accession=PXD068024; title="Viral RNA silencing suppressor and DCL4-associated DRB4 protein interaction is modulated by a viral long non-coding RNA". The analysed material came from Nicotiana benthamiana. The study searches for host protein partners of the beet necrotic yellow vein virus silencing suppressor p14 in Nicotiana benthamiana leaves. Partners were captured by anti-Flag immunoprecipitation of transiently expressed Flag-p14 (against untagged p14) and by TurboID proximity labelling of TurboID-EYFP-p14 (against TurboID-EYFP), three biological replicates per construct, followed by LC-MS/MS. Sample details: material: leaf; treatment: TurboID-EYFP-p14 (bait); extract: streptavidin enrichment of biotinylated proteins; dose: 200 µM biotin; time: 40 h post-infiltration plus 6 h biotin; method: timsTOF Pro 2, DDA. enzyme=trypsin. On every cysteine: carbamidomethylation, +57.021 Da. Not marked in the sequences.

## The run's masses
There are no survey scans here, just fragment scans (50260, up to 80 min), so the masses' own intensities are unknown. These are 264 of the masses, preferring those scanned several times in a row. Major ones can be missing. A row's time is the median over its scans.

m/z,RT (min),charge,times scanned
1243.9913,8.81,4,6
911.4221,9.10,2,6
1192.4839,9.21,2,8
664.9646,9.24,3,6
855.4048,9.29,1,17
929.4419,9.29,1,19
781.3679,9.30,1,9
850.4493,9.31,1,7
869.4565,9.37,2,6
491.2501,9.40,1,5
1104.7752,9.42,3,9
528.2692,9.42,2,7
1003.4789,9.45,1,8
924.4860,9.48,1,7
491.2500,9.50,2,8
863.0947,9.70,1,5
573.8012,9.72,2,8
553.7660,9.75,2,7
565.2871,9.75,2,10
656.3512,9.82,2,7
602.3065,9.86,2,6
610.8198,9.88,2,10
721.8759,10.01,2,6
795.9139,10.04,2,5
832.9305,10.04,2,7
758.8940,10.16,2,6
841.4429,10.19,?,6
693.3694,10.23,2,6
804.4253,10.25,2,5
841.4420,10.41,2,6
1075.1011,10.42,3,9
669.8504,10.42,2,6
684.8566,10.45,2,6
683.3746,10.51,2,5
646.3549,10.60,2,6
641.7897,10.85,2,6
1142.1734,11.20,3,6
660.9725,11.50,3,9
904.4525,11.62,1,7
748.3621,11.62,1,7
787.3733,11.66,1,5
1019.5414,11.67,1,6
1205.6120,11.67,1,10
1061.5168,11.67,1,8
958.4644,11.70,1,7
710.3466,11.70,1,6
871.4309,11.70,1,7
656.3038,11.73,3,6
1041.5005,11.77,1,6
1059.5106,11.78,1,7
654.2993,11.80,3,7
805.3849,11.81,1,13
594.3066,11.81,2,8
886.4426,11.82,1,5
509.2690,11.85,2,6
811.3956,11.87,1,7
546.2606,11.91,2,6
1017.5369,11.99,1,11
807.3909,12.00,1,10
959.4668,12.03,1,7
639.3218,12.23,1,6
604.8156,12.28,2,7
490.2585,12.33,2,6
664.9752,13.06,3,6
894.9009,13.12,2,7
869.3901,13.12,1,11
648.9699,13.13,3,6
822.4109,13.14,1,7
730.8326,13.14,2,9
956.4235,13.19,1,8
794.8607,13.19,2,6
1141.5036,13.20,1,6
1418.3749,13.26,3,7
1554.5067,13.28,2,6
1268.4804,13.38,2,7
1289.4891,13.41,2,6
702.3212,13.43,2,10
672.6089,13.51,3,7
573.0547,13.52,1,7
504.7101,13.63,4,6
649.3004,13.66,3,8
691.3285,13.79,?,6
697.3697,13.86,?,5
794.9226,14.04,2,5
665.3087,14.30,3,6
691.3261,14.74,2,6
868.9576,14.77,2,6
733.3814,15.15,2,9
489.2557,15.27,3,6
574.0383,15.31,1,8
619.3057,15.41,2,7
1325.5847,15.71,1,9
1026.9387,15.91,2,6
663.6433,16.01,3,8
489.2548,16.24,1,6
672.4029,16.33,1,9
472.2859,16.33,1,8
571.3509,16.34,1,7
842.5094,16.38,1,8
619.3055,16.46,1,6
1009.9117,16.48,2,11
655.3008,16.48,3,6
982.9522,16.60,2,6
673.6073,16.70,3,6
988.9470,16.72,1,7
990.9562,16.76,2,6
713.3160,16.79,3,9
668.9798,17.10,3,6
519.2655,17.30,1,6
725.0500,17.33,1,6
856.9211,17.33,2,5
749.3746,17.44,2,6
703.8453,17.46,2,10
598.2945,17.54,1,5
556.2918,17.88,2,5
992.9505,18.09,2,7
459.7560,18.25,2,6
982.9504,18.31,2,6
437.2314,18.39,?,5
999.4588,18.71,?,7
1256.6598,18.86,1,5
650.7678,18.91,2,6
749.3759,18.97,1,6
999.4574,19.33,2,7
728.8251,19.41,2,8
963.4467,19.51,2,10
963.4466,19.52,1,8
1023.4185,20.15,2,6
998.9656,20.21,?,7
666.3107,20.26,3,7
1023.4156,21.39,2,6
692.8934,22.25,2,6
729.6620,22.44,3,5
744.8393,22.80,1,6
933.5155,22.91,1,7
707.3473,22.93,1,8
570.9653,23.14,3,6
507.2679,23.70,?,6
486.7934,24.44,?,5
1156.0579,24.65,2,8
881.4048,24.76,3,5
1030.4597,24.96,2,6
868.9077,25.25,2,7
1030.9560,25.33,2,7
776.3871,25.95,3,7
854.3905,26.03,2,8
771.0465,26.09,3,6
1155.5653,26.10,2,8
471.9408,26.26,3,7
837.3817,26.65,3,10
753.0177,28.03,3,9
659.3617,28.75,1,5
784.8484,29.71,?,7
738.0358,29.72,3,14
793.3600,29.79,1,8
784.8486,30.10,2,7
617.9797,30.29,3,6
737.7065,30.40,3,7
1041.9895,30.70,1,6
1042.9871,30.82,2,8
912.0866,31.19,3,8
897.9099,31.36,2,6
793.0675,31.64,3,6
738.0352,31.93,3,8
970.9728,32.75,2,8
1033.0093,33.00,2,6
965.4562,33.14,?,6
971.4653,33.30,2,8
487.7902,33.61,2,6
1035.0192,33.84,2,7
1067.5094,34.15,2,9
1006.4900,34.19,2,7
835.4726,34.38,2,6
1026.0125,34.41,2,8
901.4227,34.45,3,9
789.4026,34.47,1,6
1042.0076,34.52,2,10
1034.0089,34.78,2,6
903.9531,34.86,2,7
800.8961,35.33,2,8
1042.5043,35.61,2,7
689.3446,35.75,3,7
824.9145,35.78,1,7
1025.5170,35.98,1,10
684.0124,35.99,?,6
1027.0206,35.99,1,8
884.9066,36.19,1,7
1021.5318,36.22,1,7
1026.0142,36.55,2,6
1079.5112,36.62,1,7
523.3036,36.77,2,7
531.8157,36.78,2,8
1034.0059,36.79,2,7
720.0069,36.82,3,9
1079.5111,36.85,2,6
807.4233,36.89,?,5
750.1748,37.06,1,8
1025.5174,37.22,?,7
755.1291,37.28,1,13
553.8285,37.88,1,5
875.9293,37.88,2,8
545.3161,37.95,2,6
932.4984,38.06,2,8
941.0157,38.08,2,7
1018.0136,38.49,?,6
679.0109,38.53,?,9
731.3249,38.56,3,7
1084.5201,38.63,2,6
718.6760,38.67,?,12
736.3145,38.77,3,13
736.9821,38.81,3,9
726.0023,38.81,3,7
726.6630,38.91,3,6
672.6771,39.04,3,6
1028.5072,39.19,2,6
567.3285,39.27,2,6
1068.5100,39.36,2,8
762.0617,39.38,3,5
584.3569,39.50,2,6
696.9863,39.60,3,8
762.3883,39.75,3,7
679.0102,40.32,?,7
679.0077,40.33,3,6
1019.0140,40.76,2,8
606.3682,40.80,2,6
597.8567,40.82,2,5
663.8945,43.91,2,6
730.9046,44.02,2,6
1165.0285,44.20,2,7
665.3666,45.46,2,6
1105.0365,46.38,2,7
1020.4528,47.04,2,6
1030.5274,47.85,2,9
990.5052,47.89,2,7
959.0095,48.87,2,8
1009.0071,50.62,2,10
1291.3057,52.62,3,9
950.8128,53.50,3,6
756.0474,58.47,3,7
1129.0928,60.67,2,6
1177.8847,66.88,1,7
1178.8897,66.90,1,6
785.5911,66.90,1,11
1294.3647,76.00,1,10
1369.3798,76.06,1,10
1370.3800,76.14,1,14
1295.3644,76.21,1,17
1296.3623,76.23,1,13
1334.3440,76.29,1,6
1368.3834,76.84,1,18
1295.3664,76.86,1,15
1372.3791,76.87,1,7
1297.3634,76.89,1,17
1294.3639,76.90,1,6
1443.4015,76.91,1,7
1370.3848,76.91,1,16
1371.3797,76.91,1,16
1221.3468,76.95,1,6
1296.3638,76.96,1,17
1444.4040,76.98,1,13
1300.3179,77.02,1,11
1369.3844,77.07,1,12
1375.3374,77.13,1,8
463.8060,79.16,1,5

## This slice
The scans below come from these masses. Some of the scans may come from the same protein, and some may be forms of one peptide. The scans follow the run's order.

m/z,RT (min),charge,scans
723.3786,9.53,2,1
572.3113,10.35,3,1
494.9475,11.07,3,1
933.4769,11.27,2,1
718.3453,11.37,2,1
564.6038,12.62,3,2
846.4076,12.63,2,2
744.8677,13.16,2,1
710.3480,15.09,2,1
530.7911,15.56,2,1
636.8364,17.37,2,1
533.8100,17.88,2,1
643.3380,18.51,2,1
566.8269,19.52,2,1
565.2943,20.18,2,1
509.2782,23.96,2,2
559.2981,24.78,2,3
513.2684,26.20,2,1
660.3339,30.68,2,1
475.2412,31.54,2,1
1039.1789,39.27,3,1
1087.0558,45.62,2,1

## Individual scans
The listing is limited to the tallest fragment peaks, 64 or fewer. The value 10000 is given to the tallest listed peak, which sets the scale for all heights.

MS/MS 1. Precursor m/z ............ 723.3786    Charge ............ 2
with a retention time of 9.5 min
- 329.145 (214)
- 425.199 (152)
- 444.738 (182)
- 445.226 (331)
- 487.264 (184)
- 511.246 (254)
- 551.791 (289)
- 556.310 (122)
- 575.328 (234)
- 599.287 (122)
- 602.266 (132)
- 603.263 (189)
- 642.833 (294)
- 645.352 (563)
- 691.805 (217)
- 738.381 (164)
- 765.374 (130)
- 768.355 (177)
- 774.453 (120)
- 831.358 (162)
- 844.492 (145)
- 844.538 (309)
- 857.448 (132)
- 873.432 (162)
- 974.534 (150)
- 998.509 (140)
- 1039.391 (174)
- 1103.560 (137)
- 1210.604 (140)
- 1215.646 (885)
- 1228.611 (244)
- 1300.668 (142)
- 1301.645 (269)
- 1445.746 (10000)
Ranked matches:
1) TELEEAKAQEVAK: high, 99%
From: Myosin XI-K (B0CN61, Nicotiana benthamiana)
Ion assignments: 645.352: y6 | 844.492: y8 | 487.264: y9²⁺ | 551.791: y10²⁺ | 1215.646: y11 | 602.266: b5 | 1228.611: b11 | 556.310: y5-H2O | 1210.604: b11-H2O | 1445.746: precursor

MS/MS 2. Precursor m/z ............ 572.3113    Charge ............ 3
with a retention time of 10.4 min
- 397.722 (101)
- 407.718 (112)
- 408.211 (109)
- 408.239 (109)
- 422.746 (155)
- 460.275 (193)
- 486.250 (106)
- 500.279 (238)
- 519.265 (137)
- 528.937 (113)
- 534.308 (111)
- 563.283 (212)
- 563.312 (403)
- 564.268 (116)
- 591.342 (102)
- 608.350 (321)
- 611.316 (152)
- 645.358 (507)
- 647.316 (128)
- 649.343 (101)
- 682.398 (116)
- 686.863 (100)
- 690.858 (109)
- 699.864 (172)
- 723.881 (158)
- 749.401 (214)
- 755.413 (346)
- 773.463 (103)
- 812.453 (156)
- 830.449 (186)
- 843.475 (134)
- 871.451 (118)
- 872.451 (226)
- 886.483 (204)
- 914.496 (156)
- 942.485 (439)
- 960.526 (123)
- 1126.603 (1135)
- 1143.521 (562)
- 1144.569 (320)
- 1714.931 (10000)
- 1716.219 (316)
Ranked matches:
1) LRTELEEAKAQEVAK: fairly high, 90%
From: Myosin XI-K (B0CN61, Nicotiana benthamiana)
Ion assignments: 645.358: y6 | 773.463: y7 | 422.746: y8²⁺ | 500.279: b4 | 871.451: b7 | 942.485: b8 | 699.864: b12²⁺ | 749.401: b13²⁺ | 690.858: b12-H2O²⁺ | 914.496: a8 | 1714.931: precursor

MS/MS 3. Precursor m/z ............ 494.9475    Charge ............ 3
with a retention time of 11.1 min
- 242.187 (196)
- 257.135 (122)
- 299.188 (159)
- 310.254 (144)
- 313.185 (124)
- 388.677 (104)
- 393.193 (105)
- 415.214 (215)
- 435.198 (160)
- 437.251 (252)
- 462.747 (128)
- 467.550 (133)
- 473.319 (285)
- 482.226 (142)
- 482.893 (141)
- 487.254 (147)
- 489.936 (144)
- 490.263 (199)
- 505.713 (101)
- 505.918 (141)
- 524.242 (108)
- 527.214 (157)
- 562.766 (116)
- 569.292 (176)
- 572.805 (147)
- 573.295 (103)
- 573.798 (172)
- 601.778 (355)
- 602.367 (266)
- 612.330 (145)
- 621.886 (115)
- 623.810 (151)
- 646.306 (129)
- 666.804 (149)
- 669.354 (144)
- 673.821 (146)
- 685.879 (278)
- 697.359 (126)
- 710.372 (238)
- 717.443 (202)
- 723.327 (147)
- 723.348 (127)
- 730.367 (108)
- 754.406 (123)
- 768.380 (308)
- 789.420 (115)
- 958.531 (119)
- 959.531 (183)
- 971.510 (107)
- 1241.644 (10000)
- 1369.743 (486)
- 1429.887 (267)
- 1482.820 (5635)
Ranked matches:
1) LKPGENEIEGLKR: high, 99%
From: Pre-mRNA cleavage factor Im 25 kDa subunit (LOC104231983, A0A1U7X134, Nicotiana sylvestris)
Ion assignments: 473.319: y4 | 602.367: y5 | 958.531: y8 | 572.805: y10²⁺ | 1241.644: y11 | 1369.743: y12 | 242.187: b2 | 768.380: b7 | 612.330: y11-H2O²⁺ | 1482.820: precursor

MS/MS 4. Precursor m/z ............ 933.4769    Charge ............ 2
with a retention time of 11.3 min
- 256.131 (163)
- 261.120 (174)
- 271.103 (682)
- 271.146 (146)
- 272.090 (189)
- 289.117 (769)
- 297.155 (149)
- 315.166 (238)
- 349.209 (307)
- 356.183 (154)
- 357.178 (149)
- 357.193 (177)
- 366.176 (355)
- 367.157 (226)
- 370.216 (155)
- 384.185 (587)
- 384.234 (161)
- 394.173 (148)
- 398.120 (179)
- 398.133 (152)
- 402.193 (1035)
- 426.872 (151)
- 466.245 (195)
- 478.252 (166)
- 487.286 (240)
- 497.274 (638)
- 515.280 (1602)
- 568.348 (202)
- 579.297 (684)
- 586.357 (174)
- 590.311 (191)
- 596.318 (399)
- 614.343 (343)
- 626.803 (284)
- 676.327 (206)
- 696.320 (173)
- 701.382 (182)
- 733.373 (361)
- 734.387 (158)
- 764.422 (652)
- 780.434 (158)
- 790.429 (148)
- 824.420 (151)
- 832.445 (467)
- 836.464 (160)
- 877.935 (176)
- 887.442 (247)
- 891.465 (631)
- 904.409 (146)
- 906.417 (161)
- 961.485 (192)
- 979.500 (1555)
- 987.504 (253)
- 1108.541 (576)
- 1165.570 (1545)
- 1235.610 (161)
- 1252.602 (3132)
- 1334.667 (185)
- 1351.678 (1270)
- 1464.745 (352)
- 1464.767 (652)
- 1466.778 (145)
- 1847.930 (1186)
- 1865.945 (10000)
Ranked matches:
1) SNSILVSGESGAGKTETTK: high, 99%
From: Myosin XI-K (B0CN61, Nicotiana benthamiana)
Ion assignments: 349.209: y3 | 478.252: y4 | 579.297: y5 | 764.422: y7 | 979.500: y10 | 1108.541: y11 | 1165.570: y12 | 1252.602: y13 | 626.803: y13²⁺ | 1351.678: y14 | 676.327: y14²⁺ | 1464.745: y15 | 289.117: b3 | 402.193: b4 | 515.280: b5 | 614.343: b6 | 701.382: b7 | 887.442: b9 | 961.485: y10-H2O | 1334.667: y14-NH3 | 824.420: y17-NH3²⁺ | 271.103: b3-H2O | 272.090: b3-NH3 | 384.185: b4-H2O | 497.274: b5-H2O | 261.120: a3 | 487.286: a5 | 586.357: a6 | 1865.945: precursor | 297.155: NSI-H2O internal | 315.166: NSI internal

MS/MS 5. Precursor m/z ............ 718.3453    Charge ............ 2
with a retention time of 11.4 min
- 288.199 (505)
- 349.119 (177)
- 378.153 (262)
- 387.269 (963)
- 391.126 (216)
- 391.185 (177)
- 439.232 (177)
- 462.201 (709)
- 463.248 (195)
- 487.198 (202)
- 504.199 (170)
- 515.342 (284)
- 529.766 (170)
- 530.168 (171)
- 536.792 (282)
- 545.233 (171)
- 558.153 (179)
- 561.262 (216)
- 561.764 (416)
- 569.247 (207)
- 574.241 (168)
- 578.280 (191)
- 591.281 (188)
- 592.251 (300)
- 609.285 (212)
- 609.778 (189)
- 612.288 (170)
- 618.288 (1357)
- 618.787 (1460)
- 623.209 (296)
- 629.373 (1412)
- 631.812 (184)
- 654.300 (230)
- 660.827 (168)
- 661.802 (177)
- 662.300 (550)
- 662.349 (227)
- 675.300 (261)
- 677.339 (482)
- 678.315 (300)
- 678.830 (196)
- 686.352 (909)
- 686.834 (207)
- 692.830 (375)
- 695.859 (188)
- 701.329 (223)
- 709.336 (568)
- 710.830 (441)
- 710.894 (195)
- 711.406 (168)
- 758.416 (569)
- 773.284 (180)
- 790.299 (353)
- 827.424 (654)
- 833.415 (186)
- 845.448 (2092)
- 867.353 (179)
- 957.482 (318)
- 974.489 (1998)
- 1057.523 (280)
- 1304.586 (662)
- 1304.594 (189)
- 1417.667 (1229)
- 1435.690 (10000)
Ranked matches:
1) LSNM[Oxidation]ESENQVLR: high, 99%
From: Myosin XI-K (B0CN61, Nicotiana benthamiana)
Ion assignments: 288.199: y2 | 387.269: y3 | 629.373: y5 | 758.416: y6 | 845.448: y7 | 974.489: y8 | 561.262: y9²⁺ | 618.288: y10²⁺ | 661.802: y11²⁺ | 462.201: b4 | 1057.523: y9-CH4SO | 609.285: y10-H2O²⁺ | 609.778: y10-NH3²⁺ | 1304.586: y11-H2O | 790.299: b7-NH3 | 709.336: precursor-H2O²⁺ | 1435.690: precursor | 349.119: SNM[Oxidation] internal | 391.126: NM[Oxidation]E internal | 618.787: y10²⁺ isotope

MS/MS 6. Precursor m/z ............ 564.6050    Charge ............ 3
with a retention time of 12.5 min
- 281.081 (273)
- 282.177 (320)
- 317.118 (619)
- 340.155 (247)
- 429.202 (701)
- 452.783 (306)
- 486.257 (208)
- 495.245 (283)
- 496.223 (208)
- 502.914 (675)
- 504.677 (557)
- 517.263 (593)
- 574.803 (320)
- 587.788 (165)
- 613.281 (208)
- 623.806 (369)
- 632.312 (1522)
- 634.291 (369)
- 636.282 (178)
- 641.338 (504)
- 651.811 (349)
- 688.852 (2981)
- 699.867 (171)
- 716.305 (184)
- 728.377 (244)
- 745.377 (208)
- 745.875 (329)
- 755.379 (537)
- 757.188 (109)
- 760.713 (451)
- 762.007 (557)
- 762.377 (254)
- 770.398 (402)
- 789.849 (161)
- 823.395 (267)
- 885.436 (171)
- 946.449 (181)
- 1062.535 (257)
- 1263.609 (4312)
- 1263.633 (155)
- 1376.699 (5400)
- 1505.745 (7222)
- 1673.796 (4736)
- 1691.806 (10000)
Ranked matches:
1) GEEIDSSVIKDEQSR: high, 99%
From: Myosin XI-K (B0CN61, Nicotiana benthamiana)
Ion assignments: 634.291: y5 | 762.377: y6 | 574.803: y10²⁺ | 1263.609: y11 | 632.312: y11²⁺ | 1376.699: y12 | 688.852: y12²⁺ | 1505.745: y13 | 429.202: b4 | 651.811: b12²⁺ | 623.806: y11-NH3²⁺ | 1691.806: precursor | 486.257: IKDE internal

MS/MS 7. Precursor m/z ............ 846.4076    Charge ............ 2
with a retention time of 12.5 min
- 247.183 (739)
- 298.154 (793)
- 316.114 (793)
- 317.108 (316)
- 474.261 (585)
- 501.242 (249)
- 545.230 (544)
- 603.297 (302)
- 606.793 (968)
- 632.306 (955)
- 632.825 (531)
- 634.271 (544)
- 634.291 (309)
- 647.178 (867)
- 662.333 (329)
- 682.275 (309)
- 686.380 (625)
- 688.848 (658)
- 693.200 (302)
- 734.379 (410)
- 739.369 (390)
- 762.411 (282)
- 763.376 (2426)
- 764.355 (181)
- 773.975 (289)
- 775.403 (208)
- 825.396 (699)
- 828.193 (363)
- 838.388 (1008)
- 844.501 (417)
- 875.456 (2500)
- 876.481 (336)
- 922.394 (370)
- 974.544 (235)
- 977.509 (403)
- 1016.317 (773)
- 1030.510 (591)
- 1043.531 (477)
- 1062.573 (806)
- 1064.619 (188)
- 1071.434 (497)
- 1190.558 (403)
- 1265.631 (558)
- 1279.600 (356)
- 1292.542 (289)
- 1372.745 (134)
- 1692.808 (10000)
Ranked matches:
1) GEEIDSSVIKDEQSR: fairly high, 90%
From: Myosin XI-K (B0CN61, Nicotiana benthamiana)
Ion assignments: 634.271: y5 | 875.456: y7 | 974.544: y8 | 632.306: y11²⁺ | 688.848: y12²⁺ | 316.114: b3 | 501.242: y4-H2O | 1043.531: y9-H2O

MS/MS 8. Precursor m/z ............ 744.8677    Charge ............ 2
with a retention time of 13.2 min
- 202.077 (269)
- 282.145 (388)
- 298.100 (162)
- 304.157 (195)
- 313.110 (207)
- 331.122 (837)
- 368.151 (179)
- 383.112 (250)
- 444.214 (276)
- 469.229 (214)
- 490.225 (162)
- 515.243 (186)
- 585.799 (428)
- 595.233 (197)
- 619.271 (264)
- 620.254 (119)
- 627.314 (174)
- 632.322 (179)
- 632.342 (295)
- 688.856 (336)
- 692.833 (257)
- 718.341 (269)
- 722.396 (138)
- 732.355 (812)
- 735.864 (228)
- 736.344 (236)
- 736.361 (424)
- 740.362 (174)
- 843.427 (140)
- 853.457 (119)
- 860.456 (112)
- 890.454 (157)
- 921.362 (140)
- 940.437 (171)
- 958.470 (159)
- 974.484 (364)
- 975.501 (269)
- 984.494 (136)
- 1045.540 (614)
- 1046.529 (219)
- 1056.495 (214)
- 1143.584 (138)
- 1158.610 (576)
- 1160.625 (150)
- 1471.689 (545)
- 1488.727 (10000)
Ranked matches:
1) NSELANKLEDAER: high, 99%
From: Myosin XI-K (B0CN61, Nicotiana benthamiana)
Ion assignments: 304.157: y2 | 490.225: y4 | 619.271: y5 | 732.355: y6 | 860.456: y7 | 974.484: y8 | 1045.540: y9 | 1158.610: y10 | 331.122: b3 | 444.214: b4 | 515.243: b5 | 843.427: y7-NH3 | 313.110: b3-H2O | 740.362: b7-NH3 | 853.457: b8-NH3 | 735.864: precursor-H2O²⁺ | 736.361: precursor-NH3²⁺ | 1488.727: precursor

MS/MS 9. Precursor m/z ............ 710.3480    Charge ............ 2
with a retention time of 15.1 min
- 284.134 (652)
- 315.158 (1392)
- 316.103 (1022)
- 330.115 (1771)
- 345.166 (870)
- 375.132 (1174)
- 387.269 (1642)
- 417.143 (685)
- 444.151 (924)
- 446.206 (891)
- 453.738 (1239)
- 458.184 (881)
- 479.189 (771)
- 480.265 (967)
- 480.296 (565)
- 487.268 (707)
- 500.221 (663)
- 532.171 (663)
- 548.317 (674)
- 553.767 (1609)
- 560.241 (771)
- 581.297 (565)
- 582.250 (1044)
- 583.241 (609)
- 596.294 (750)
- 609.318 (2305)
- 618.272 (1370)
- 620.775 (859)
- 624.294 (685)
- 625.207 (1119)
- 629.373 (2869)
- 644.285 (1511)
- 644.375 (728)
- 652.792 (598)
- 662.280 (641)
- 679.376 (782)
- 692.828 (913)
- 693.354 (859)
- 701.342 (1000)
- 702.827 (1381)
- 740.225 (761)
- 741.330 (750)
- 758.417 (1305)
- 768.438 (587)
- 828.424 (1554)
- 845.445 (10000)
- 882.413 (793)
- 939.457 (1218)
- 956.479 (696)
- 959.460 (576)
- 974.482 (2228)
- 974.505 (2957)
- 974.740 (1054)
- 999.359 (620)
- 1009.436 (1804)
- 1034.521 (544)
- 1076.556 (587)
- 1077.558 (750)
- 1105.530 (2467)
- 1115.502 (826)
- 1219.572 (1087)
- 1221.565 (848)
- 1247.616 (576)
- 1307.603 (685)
Compared with scan 5, the neutral mass is about 15.99 Da lighter. Shared peaks include that scan's y3, y5, y6, y7 and y8. Shifted by that mass: scan 5's b4 to 446.206.
Ranked matches:
1) LSNMESENQVLR: high, 99%
From: Myosin XI-K (B0CN61, Nicotiana benthamiana)
Ion assignments: 387.269: y3 | 629.373: y5 | 758.417: y6 | 845.445: y7 | 974.482: y8 | 1105.530: y9 | 1219.572: y10 | 446.206: b4 | 662.280: b6 | 828.424: y7-NH3 | 956.479: y8-H2O | 701.342: precursor-H2O²⁺ | 375.132: NME internal

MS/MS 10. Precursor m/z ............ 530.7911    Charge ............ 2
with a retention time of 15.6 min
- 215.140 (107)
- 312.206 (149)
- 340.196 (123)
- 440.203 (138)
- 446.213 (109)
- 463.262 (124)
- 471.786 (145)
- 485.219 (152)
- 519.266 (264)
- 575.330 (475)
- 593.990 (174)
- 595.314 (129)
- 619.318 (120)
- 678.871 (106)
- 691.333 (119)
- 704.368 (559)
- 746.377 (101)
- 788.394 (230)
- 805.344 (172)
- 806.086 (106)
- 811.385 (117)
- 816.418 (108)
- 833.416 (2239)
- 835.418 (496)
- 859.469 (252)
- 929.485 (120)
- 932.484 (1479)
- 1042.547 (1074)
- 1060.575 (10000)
Ranked matches:
1) KVEELTWR: fairly high, 90%
From: Myosin XI-K (B0CN61, Nicotiana benthamiana)
Ion assignments: 575.330: y4 | 704.368: y5 | 833.416: y6 | 932.484: y7 | 1060.575: precursor

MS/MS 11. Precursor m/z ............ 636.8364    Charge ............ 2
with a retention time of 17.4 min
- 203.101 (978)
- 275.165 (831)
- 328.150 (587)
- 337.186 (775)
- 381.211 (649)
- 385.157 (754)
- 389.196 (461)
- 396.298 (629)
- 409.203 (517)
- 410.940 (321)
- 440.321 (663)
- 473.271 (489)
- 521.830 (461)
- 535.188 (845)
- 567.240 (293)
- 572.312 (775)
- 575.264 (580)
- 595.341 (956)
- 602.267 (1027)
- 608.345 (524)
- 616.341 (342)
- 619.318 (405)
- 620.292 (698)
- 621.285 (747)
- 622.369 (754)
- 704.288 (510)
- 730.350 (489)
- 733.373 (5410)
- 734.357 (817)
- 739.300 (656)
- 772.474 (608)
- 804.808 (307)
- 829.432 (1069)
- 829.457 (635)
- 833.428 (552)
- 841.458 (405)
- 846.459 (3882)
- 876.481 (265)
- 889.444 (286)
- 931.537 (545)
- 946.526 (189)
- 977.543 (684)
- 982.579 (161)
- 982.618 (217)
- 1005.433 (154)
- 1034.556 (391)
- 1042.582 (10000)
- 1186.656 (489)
Ranked matches:
1) ETPVIIQDTEK: high, 99%
From: Myosin XI-K (B0CN61, Nicotiana benthamiana)
Ion assignments: 620.292: y5 | 733.373: y6 | 846.459: y7 | 473.271: y8²⁺ | 1042.582: y9 | 572.312: y10²⁺ | 328.150: b3 | 829.432: y7-NH3 | 409.203: b4-H2O | 203.101: a2

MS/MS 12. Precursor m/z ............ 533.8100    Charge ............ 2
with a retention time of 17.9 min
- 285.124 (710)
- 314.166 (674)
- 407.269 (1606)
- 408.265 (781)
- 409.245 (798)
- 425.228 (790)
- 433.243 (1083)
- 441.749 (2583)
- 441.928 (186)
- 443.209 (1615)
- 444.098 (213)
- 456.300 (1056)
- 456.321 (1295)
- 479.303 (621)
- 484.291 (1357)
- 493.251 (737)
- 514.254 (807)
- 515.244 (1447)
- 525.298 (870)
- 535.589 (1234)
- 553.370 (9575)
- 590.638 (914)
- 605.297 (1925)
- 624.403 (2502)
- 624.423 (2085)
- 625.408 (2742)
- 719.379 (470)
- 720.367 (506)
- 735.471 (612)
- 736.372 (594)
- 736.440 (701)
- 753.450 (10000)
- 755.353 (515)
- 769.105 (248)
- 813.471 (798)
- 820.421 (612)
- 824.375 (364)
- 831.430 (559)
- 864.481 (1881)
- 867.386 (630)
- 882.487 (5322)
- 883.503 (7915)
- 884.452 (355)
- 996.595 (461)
Ranked matches:
1) AIEEAPPVIK: high, 99%
From: Myosin XI-K (B0CN61, Nicotiana benthamiana)
Ion assignments: 456.321: y4 | 553.370: y5 | 624.403: y6 | 753.450: y7 | 882.487: y8 | 441.749: y8²⁺ | 314.166: b3 | 443.209: b4 | 514.254: b5 | 864.481: y8-H2O | 433.243: y8-NH3²⁺ | 525.298: precursor-NH3²⁺

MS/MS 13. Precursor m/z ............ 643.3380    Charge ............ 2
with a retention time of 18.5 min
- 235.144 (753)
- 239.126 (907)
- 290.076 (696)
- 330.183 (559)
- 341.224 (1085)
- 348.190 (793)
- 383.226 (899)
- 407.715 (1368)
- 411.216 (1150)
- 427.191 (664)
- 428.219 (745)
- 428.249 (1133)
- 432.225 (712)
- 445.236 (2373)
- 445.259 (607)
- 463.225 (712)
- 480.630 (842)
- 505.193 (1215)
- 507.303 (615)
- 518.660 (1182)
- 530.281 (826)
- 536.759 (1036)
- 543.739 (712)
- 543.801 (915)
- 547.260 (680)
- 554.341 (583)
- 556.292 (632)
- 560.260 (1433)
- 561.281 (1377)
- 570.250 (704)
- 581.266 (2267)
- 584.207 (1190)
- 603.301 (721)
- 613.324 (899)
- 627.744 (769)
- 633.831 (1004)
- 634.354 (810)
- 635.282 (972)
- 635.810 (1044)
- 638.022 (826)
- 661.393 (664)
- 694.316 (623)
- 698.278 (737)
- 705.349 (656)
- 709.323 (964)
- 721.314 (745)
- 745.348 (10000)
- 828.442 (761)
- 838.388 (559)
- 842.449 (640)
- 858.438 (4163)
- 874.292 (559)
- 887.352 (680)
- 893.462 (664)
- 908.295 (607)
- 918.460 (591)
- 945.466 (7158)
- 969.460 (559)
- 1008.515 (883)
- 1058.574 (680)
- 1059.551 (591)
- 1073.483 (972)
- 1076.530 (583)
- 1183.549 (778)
Ranked matches:
1) INISIGQDPNSK: high, 99%
From: Myosin XI-K (B0CN61, Nicotiana benthamiana)
Ion assignments: 348.190: y3 | 445.236: y4 | 560.260: y5 | 745.348: y7 | 858.438: y8 | 945.466: y9 | 341.224: b3 | 428.249: b4 | 330.183: y3-H2O | 428.219: y4-NH3 | 411.216: b4-NH3

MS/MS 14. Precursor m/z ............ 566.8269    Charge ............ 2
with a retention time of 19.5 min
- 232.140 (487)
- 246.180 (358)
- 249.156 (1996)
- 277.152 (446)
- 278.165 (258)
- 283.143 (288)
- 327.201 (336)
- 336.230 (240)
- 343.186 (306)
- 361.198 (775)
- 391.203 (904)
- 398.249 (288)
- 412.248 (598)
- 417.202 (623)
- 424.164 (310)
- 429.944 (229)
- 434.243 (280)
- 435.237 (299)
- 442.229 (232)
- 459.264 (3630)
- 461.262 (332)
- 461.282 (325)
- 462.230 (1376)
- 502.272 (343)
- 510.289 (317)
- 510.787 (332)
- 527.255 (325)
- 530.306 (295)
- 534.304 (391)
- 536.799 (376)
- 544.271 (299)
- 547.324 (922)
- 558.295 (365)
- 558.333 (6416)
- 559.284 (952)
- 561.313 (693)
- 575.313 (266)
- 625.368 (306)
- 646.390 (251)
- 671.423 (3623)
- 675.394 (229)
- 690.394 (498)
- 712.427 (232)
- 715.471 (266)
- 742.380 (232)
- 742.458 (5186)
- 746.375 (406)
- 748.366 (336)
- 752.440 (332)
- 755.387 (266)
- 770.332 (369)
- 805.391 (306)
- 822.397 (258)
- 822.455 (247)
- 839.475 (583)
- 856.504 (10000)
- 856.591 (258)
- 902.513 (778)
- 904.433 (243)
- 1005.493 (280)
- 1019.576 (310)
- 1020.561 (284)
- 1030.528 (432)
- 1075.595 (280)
Ranked matches: none found

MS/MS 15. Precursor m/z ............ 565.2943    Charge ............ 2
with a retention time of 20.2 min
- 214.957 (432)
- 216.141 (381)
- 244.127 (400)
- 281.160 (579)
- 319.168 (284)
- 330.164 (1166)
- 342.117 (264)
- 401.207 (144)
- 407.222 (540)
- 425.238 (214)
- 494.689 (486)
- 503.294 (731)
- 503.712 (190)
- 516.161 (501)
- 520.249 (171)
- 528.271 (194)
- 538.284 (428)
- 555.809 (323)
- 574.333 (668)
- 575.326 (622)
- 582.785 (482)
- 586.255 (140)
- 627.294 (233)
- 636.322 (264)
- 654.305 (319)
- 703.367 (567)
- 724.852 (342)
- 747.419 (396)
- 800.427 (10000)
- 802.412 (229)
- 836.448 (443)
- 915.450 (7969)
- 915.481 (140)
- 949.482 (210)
Ranked matches:
1) TLDPEAALGSR: high, 99%
From: Myosin XI-K (B0CN61, Nicotiana benthamiana)
Ion assignments: 319.168: y3 | 503.294: y5 | 574.333: y6 | 703.367: y7 | 800.427: y8 | 915.450: y9 | 330.164: b3 | 627.294: b6

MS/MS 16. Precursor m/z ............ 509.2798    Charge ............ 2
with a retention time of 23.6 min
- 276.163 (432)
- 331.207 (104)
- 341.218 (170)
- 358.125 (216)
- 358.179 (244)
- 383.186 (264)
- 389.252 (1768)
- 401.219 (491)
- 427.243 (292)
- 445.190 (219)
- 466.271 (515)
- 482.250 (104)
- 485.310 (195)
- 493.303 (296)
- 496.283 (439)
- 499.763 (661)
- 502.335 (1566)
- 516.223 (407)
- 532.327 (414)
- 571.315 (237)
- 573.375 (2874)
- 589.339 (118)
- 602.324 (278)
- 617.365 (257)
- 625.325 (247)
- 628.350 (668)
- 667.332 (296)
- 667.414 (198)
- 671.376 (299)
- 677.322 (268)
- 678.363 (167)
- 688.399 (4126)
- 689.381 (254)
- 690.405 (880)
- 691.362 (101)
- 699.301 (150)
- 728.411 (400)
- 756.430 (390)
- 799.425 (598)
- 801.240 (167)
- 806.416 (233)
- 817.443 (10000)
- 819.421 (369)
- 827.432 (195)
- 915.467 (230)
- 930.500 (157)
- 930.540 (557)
Ranked matches:
1) SLEDALITR: high, 99%
From: Myosin XI-K (B0CN61, Nicotiana benthamiana)
Ion assignments: 276.163: y2 | 389.252: y3 | 502.335: y4 | 573.375: y5 | 688.399: y6 | 817.443: y7 | 930.540: y8 | 445.190: b4 | 516.223: b5 | 485.310: y4-NH3 | 671.376: y6-NH3 | 799.425: y7-H2O

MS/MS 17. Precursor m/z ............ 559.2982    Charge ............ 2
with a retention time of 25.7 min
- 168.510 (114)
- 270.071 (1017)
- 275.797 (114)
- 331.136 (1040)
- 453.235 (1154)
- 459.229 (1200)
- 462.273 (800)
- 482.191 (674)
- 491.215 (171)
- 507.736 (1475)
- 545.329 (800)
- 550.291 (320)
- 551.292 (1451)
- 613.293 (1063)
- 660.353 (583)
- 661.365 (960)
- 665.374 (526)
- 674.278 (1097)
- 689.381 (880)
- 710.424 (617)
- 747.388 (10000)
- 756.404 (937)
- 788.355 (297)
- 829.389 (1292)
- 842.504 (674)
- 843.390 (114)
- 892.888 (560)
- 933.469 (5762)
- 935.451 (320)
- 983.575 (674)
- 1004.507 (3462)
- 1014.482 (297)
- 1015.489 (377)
Ranked matches:
1) LAWSDGEVIK: low, 50%
2) LAWSDGEVLK: low, 50%
Mass alone cannot separate the I and L versions.
From: Myosin XI-K (B0CN61, Nicotiana benthamiana)
Ion assignments (first sequence): 545.329: y5 | 660.353: y6 | 747.388: y7 | 933.469: y8 | 1004.507: y9 | 550.291: precursor-H2O²⁺

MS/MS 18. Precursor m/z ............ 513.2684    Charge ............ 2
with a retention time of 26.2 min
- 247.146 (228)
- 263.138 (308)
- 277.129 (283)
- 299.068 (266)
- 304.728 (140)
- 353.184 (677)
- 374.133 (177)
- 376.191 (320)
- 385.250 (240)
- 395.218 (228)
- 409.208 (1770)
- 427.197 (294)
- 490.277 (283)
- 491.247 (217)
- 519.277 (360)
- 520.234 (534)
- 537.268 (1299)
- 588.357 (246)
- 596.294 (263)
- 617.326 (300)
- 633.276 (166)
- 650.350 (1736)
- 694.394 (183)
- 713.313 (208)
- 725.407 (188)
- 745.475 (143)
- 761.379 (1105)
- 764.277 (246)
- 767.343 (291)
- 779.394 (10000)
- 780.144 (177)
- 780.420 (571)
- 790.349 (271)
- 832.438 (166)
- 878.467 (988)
Ranked matches:
1) FVEIQFDK: high, 98%
From: Myosin XI-K (B0CN61, Nicotiana benthamiana)
Ion assignments: 409.208: y3 | 537.268: y4 | 650.350: y5 | 779.394: y6 | 878.467: y7 | 247.146: b2 | 376.191: b3 | 617.326: b5 | 520.234: y4-NH3 | 761.379: y6-H2O

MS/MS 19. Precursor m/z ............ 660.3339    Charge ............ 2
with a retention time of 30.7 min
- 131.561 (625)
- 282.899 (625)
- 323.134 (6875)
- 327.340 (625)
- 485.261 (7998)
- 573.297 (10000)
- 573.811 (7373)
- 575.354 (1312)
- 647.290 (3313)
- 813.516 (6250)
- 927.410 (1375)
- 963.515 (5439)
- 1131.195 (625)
Ranked matches: no peptide assigned

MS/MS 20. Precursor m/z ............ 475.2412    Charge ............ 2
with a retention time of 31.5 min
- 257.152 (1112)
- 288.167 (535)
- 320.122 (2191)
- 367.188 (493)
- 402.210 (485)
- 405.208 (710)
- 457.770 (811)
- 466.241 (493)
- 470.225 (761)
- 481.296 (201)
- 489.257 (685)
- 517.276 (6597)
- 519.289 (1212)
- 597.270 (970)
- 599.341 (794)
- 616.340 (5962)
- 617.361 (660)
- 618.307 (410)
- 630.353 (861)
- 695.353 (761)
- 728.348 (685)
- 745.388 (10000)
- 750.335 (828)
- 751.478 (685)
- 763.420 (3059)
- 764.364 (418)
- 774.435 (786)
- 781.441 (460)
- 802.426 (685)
Ranked matches:
1) GFDIPSWK: medium, 65%
Ion assignments: 517.276: y4 | 630.353: y5 | 745.388: y6 | 320.122: b3 | 402.210: y3-H2O | 728.348: y6-NH3 | 466.241: precursor-H2O²⁺

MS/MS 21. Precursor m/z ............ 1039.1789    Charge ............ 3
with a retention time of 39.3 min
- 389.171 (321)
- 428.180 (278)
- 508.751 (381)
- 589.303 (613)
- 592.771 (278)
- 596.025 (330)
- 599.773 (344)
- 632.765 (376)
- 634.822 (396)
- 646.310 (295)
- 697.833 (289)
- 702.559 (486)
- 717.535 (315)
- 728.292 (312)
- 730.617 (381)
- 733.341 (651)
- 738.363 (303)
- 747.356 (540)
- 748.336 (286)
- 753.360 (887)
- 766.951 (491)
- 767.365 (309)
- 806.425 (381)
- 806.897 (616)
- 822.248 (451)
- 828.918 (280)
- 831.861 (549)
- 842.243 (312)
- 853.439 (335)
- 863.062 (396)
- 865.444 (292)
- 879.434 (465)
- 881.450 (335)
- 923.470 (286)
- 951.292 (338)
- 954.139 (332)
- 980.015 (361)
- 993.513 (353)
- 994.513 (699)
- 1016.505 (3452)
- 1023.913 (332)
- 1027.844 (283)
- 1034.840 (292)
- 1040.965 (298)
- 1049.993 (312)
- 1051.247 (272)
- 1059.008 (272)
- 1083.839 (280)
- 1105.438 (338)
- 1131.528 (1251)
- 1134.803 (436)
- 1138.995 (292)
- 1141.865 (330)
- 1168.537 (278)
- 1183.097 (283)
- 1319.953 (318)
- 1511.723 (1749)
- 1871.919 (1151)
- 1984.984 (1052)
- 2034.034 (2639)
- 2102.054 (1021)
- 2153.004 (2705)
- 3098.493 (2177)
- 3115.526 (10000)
Ranked matches:
1) ENPSEKDVNQGTLVVFNLDPSVSNEDLR: fairly high, 90%
From: Protein MEI2-like 2 isoform X1 (LOC104223401, A0A1U7WG04, Nicotiana sylvestris)
Ion assignments: 646.310: y5 | 733.341: y6 | 1016.505: y9 | 508.751: y9²⁺ | 1131.528: y10 | 753.360: y13²⁺ | 428.180: b4 | 599.773: b11²⁺ | 1511.723: b14 | 879.434: b16²⁺ | 1871.919: b17 | 1984.984: b18 | 697.833: b13-H2O²⁺ | 747.356: b14-H2O²⁺ | 1183.097: b22-H2O²⁺

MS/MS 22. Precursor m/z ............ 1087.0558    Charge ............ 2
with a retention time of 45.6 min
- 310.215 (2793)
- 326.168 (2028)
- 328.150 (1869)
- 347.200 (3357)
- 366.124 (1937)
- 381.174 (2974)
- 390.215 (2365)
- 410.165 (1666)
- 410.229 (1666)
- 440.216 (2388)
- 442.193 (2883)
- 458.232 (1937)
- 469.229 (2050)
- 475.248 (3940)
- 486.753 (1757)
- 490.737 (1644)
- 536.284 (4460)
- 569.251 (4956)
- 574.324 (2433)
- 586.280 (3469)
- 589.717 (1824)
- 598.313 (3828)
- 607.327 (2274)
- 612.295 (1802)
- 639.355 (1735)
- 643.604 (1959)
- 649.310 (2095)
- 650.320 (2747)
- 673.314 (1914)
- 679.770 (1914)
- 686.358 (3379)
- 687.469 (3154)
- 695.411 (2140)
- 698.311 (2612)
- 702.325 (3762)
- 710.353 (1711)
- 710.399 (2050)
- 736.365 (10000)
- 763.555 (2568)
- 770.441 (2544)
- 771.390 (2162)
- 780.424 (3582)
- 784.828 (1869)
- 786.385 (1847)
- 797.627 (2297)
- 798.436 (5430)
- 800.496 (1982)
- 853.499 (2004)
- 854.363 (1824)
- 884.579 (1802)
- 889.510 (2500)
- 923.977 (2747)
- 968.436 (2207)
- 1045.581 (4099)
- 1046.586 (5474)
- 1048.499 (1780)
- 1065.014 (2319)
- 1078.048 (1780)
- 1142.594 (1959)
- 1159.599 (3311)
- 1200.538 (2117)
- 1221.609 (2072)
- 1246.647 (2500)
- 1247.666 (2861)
Ranked matches:
1) TVEQQVLESNPVLEAFGNAK: fairly high, 90%
From: Myosin XI-K (B0CN61, Nicotiana benthamiana)
Ion assignments: 536.284: y5 | 607.327: y6 | 736.365: y7 | 1045.581: y10 | 1159.599: y11 | 1246.647: y12 | 458.232: b4 | 586.280: b5 | 798.436: b7 | 1142.594: y11-NH3 | 440.216: b4-H2O | 569.251: b5-NH3 | 780.424: b7-H2O | 770.441: a7 | 1078.048: precursor-H2O²⁺ | 310.215: PVL internal

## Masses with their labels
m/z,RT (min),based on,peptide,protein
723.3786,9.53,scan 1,TELEEAKAQEVAK,Myosin XI-K (B0CN61)
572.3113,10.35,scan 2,LRTELEEAKAQEVAK,Myosin XI-K (B0CN61)
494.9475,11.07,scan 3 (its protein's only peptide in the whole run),LKPGENEIEGLKR,Pre-mRNA cleavage factor Im 25 kDa subunit (A0A1U7X134) (rests on one peptide)
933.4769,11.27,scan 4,SNSILVSGESGAGKTETTK,Myosin XI-K (B0CN61)
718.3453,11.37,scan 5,LSNM[Oxidation]ESENQVLR,Myosin XI-K (B0CN61)
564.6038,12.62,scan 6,GEEIDSSVIKDEQSR,Myosin XI-K (B0CN61)
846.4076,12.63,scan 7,GEEIDSSVIKDEQSR,Myosin XI-K (B0CN61)
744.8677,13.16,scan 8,NSELANKLEDAER,Myosin XI-K (B0CN61)
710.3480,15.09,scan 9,LSNMESENQVLR,Myosin XI-K (B0CN61)
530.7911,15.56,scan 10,KVEELTWR,Myosin XI-K (B0CN61)
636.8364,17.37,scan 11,ETPVIIQDTEK,Myosin XI-K (B0CN61)
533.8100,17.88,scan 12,AIEEAPPVIK,Myosin XI-K (B0CN61)
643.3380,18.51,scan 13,INISIGQDPNSK,Myosin XI-K (B0CN61)
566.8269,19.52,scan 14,no label,-
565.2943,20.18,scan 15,TLDPEAALGSR,Myosin XI-K (B0CN61)
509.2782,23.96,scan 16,SLEDALITR,Myosin XI-K (B0CN61)
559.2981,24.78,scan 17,LAWSDGEVIK (I or L uncertain),Myosin XI-K (B0CN61)
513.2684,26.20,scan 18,FVEIQFDK,Myosin XI-K (B0CN61)
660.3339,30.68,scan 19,no label,-
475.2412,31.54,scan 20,GFDIPSWK (uncertain),-
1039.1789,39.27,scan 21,ENPSEKDVNQGTLVVFNLDPSVSNEDLR,Protein MEI2-like 2 isoform X1 (A0A1U7WG04)
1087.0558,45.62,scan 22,TVEQQVLESNPVLEAFGNAK,Myosin XI-K (B0CN61)

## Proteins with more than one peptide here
- Scans 1, 2, 4, 5, 6, 7, 8, 9, 10, 11, 12, 13, 15, 16, 17, 18 and 22: 15 peptides of Myosin XI-K (B0CN61, Nicotiana benthamiana). These scans cover residues 19-28, 148-166, 185-204, 217-224, 336-350, 366-374, 386-396, 415-426, 896-903, 910-924, 953-973, 1009-1021 and 1037-1048 of its 1529 residues.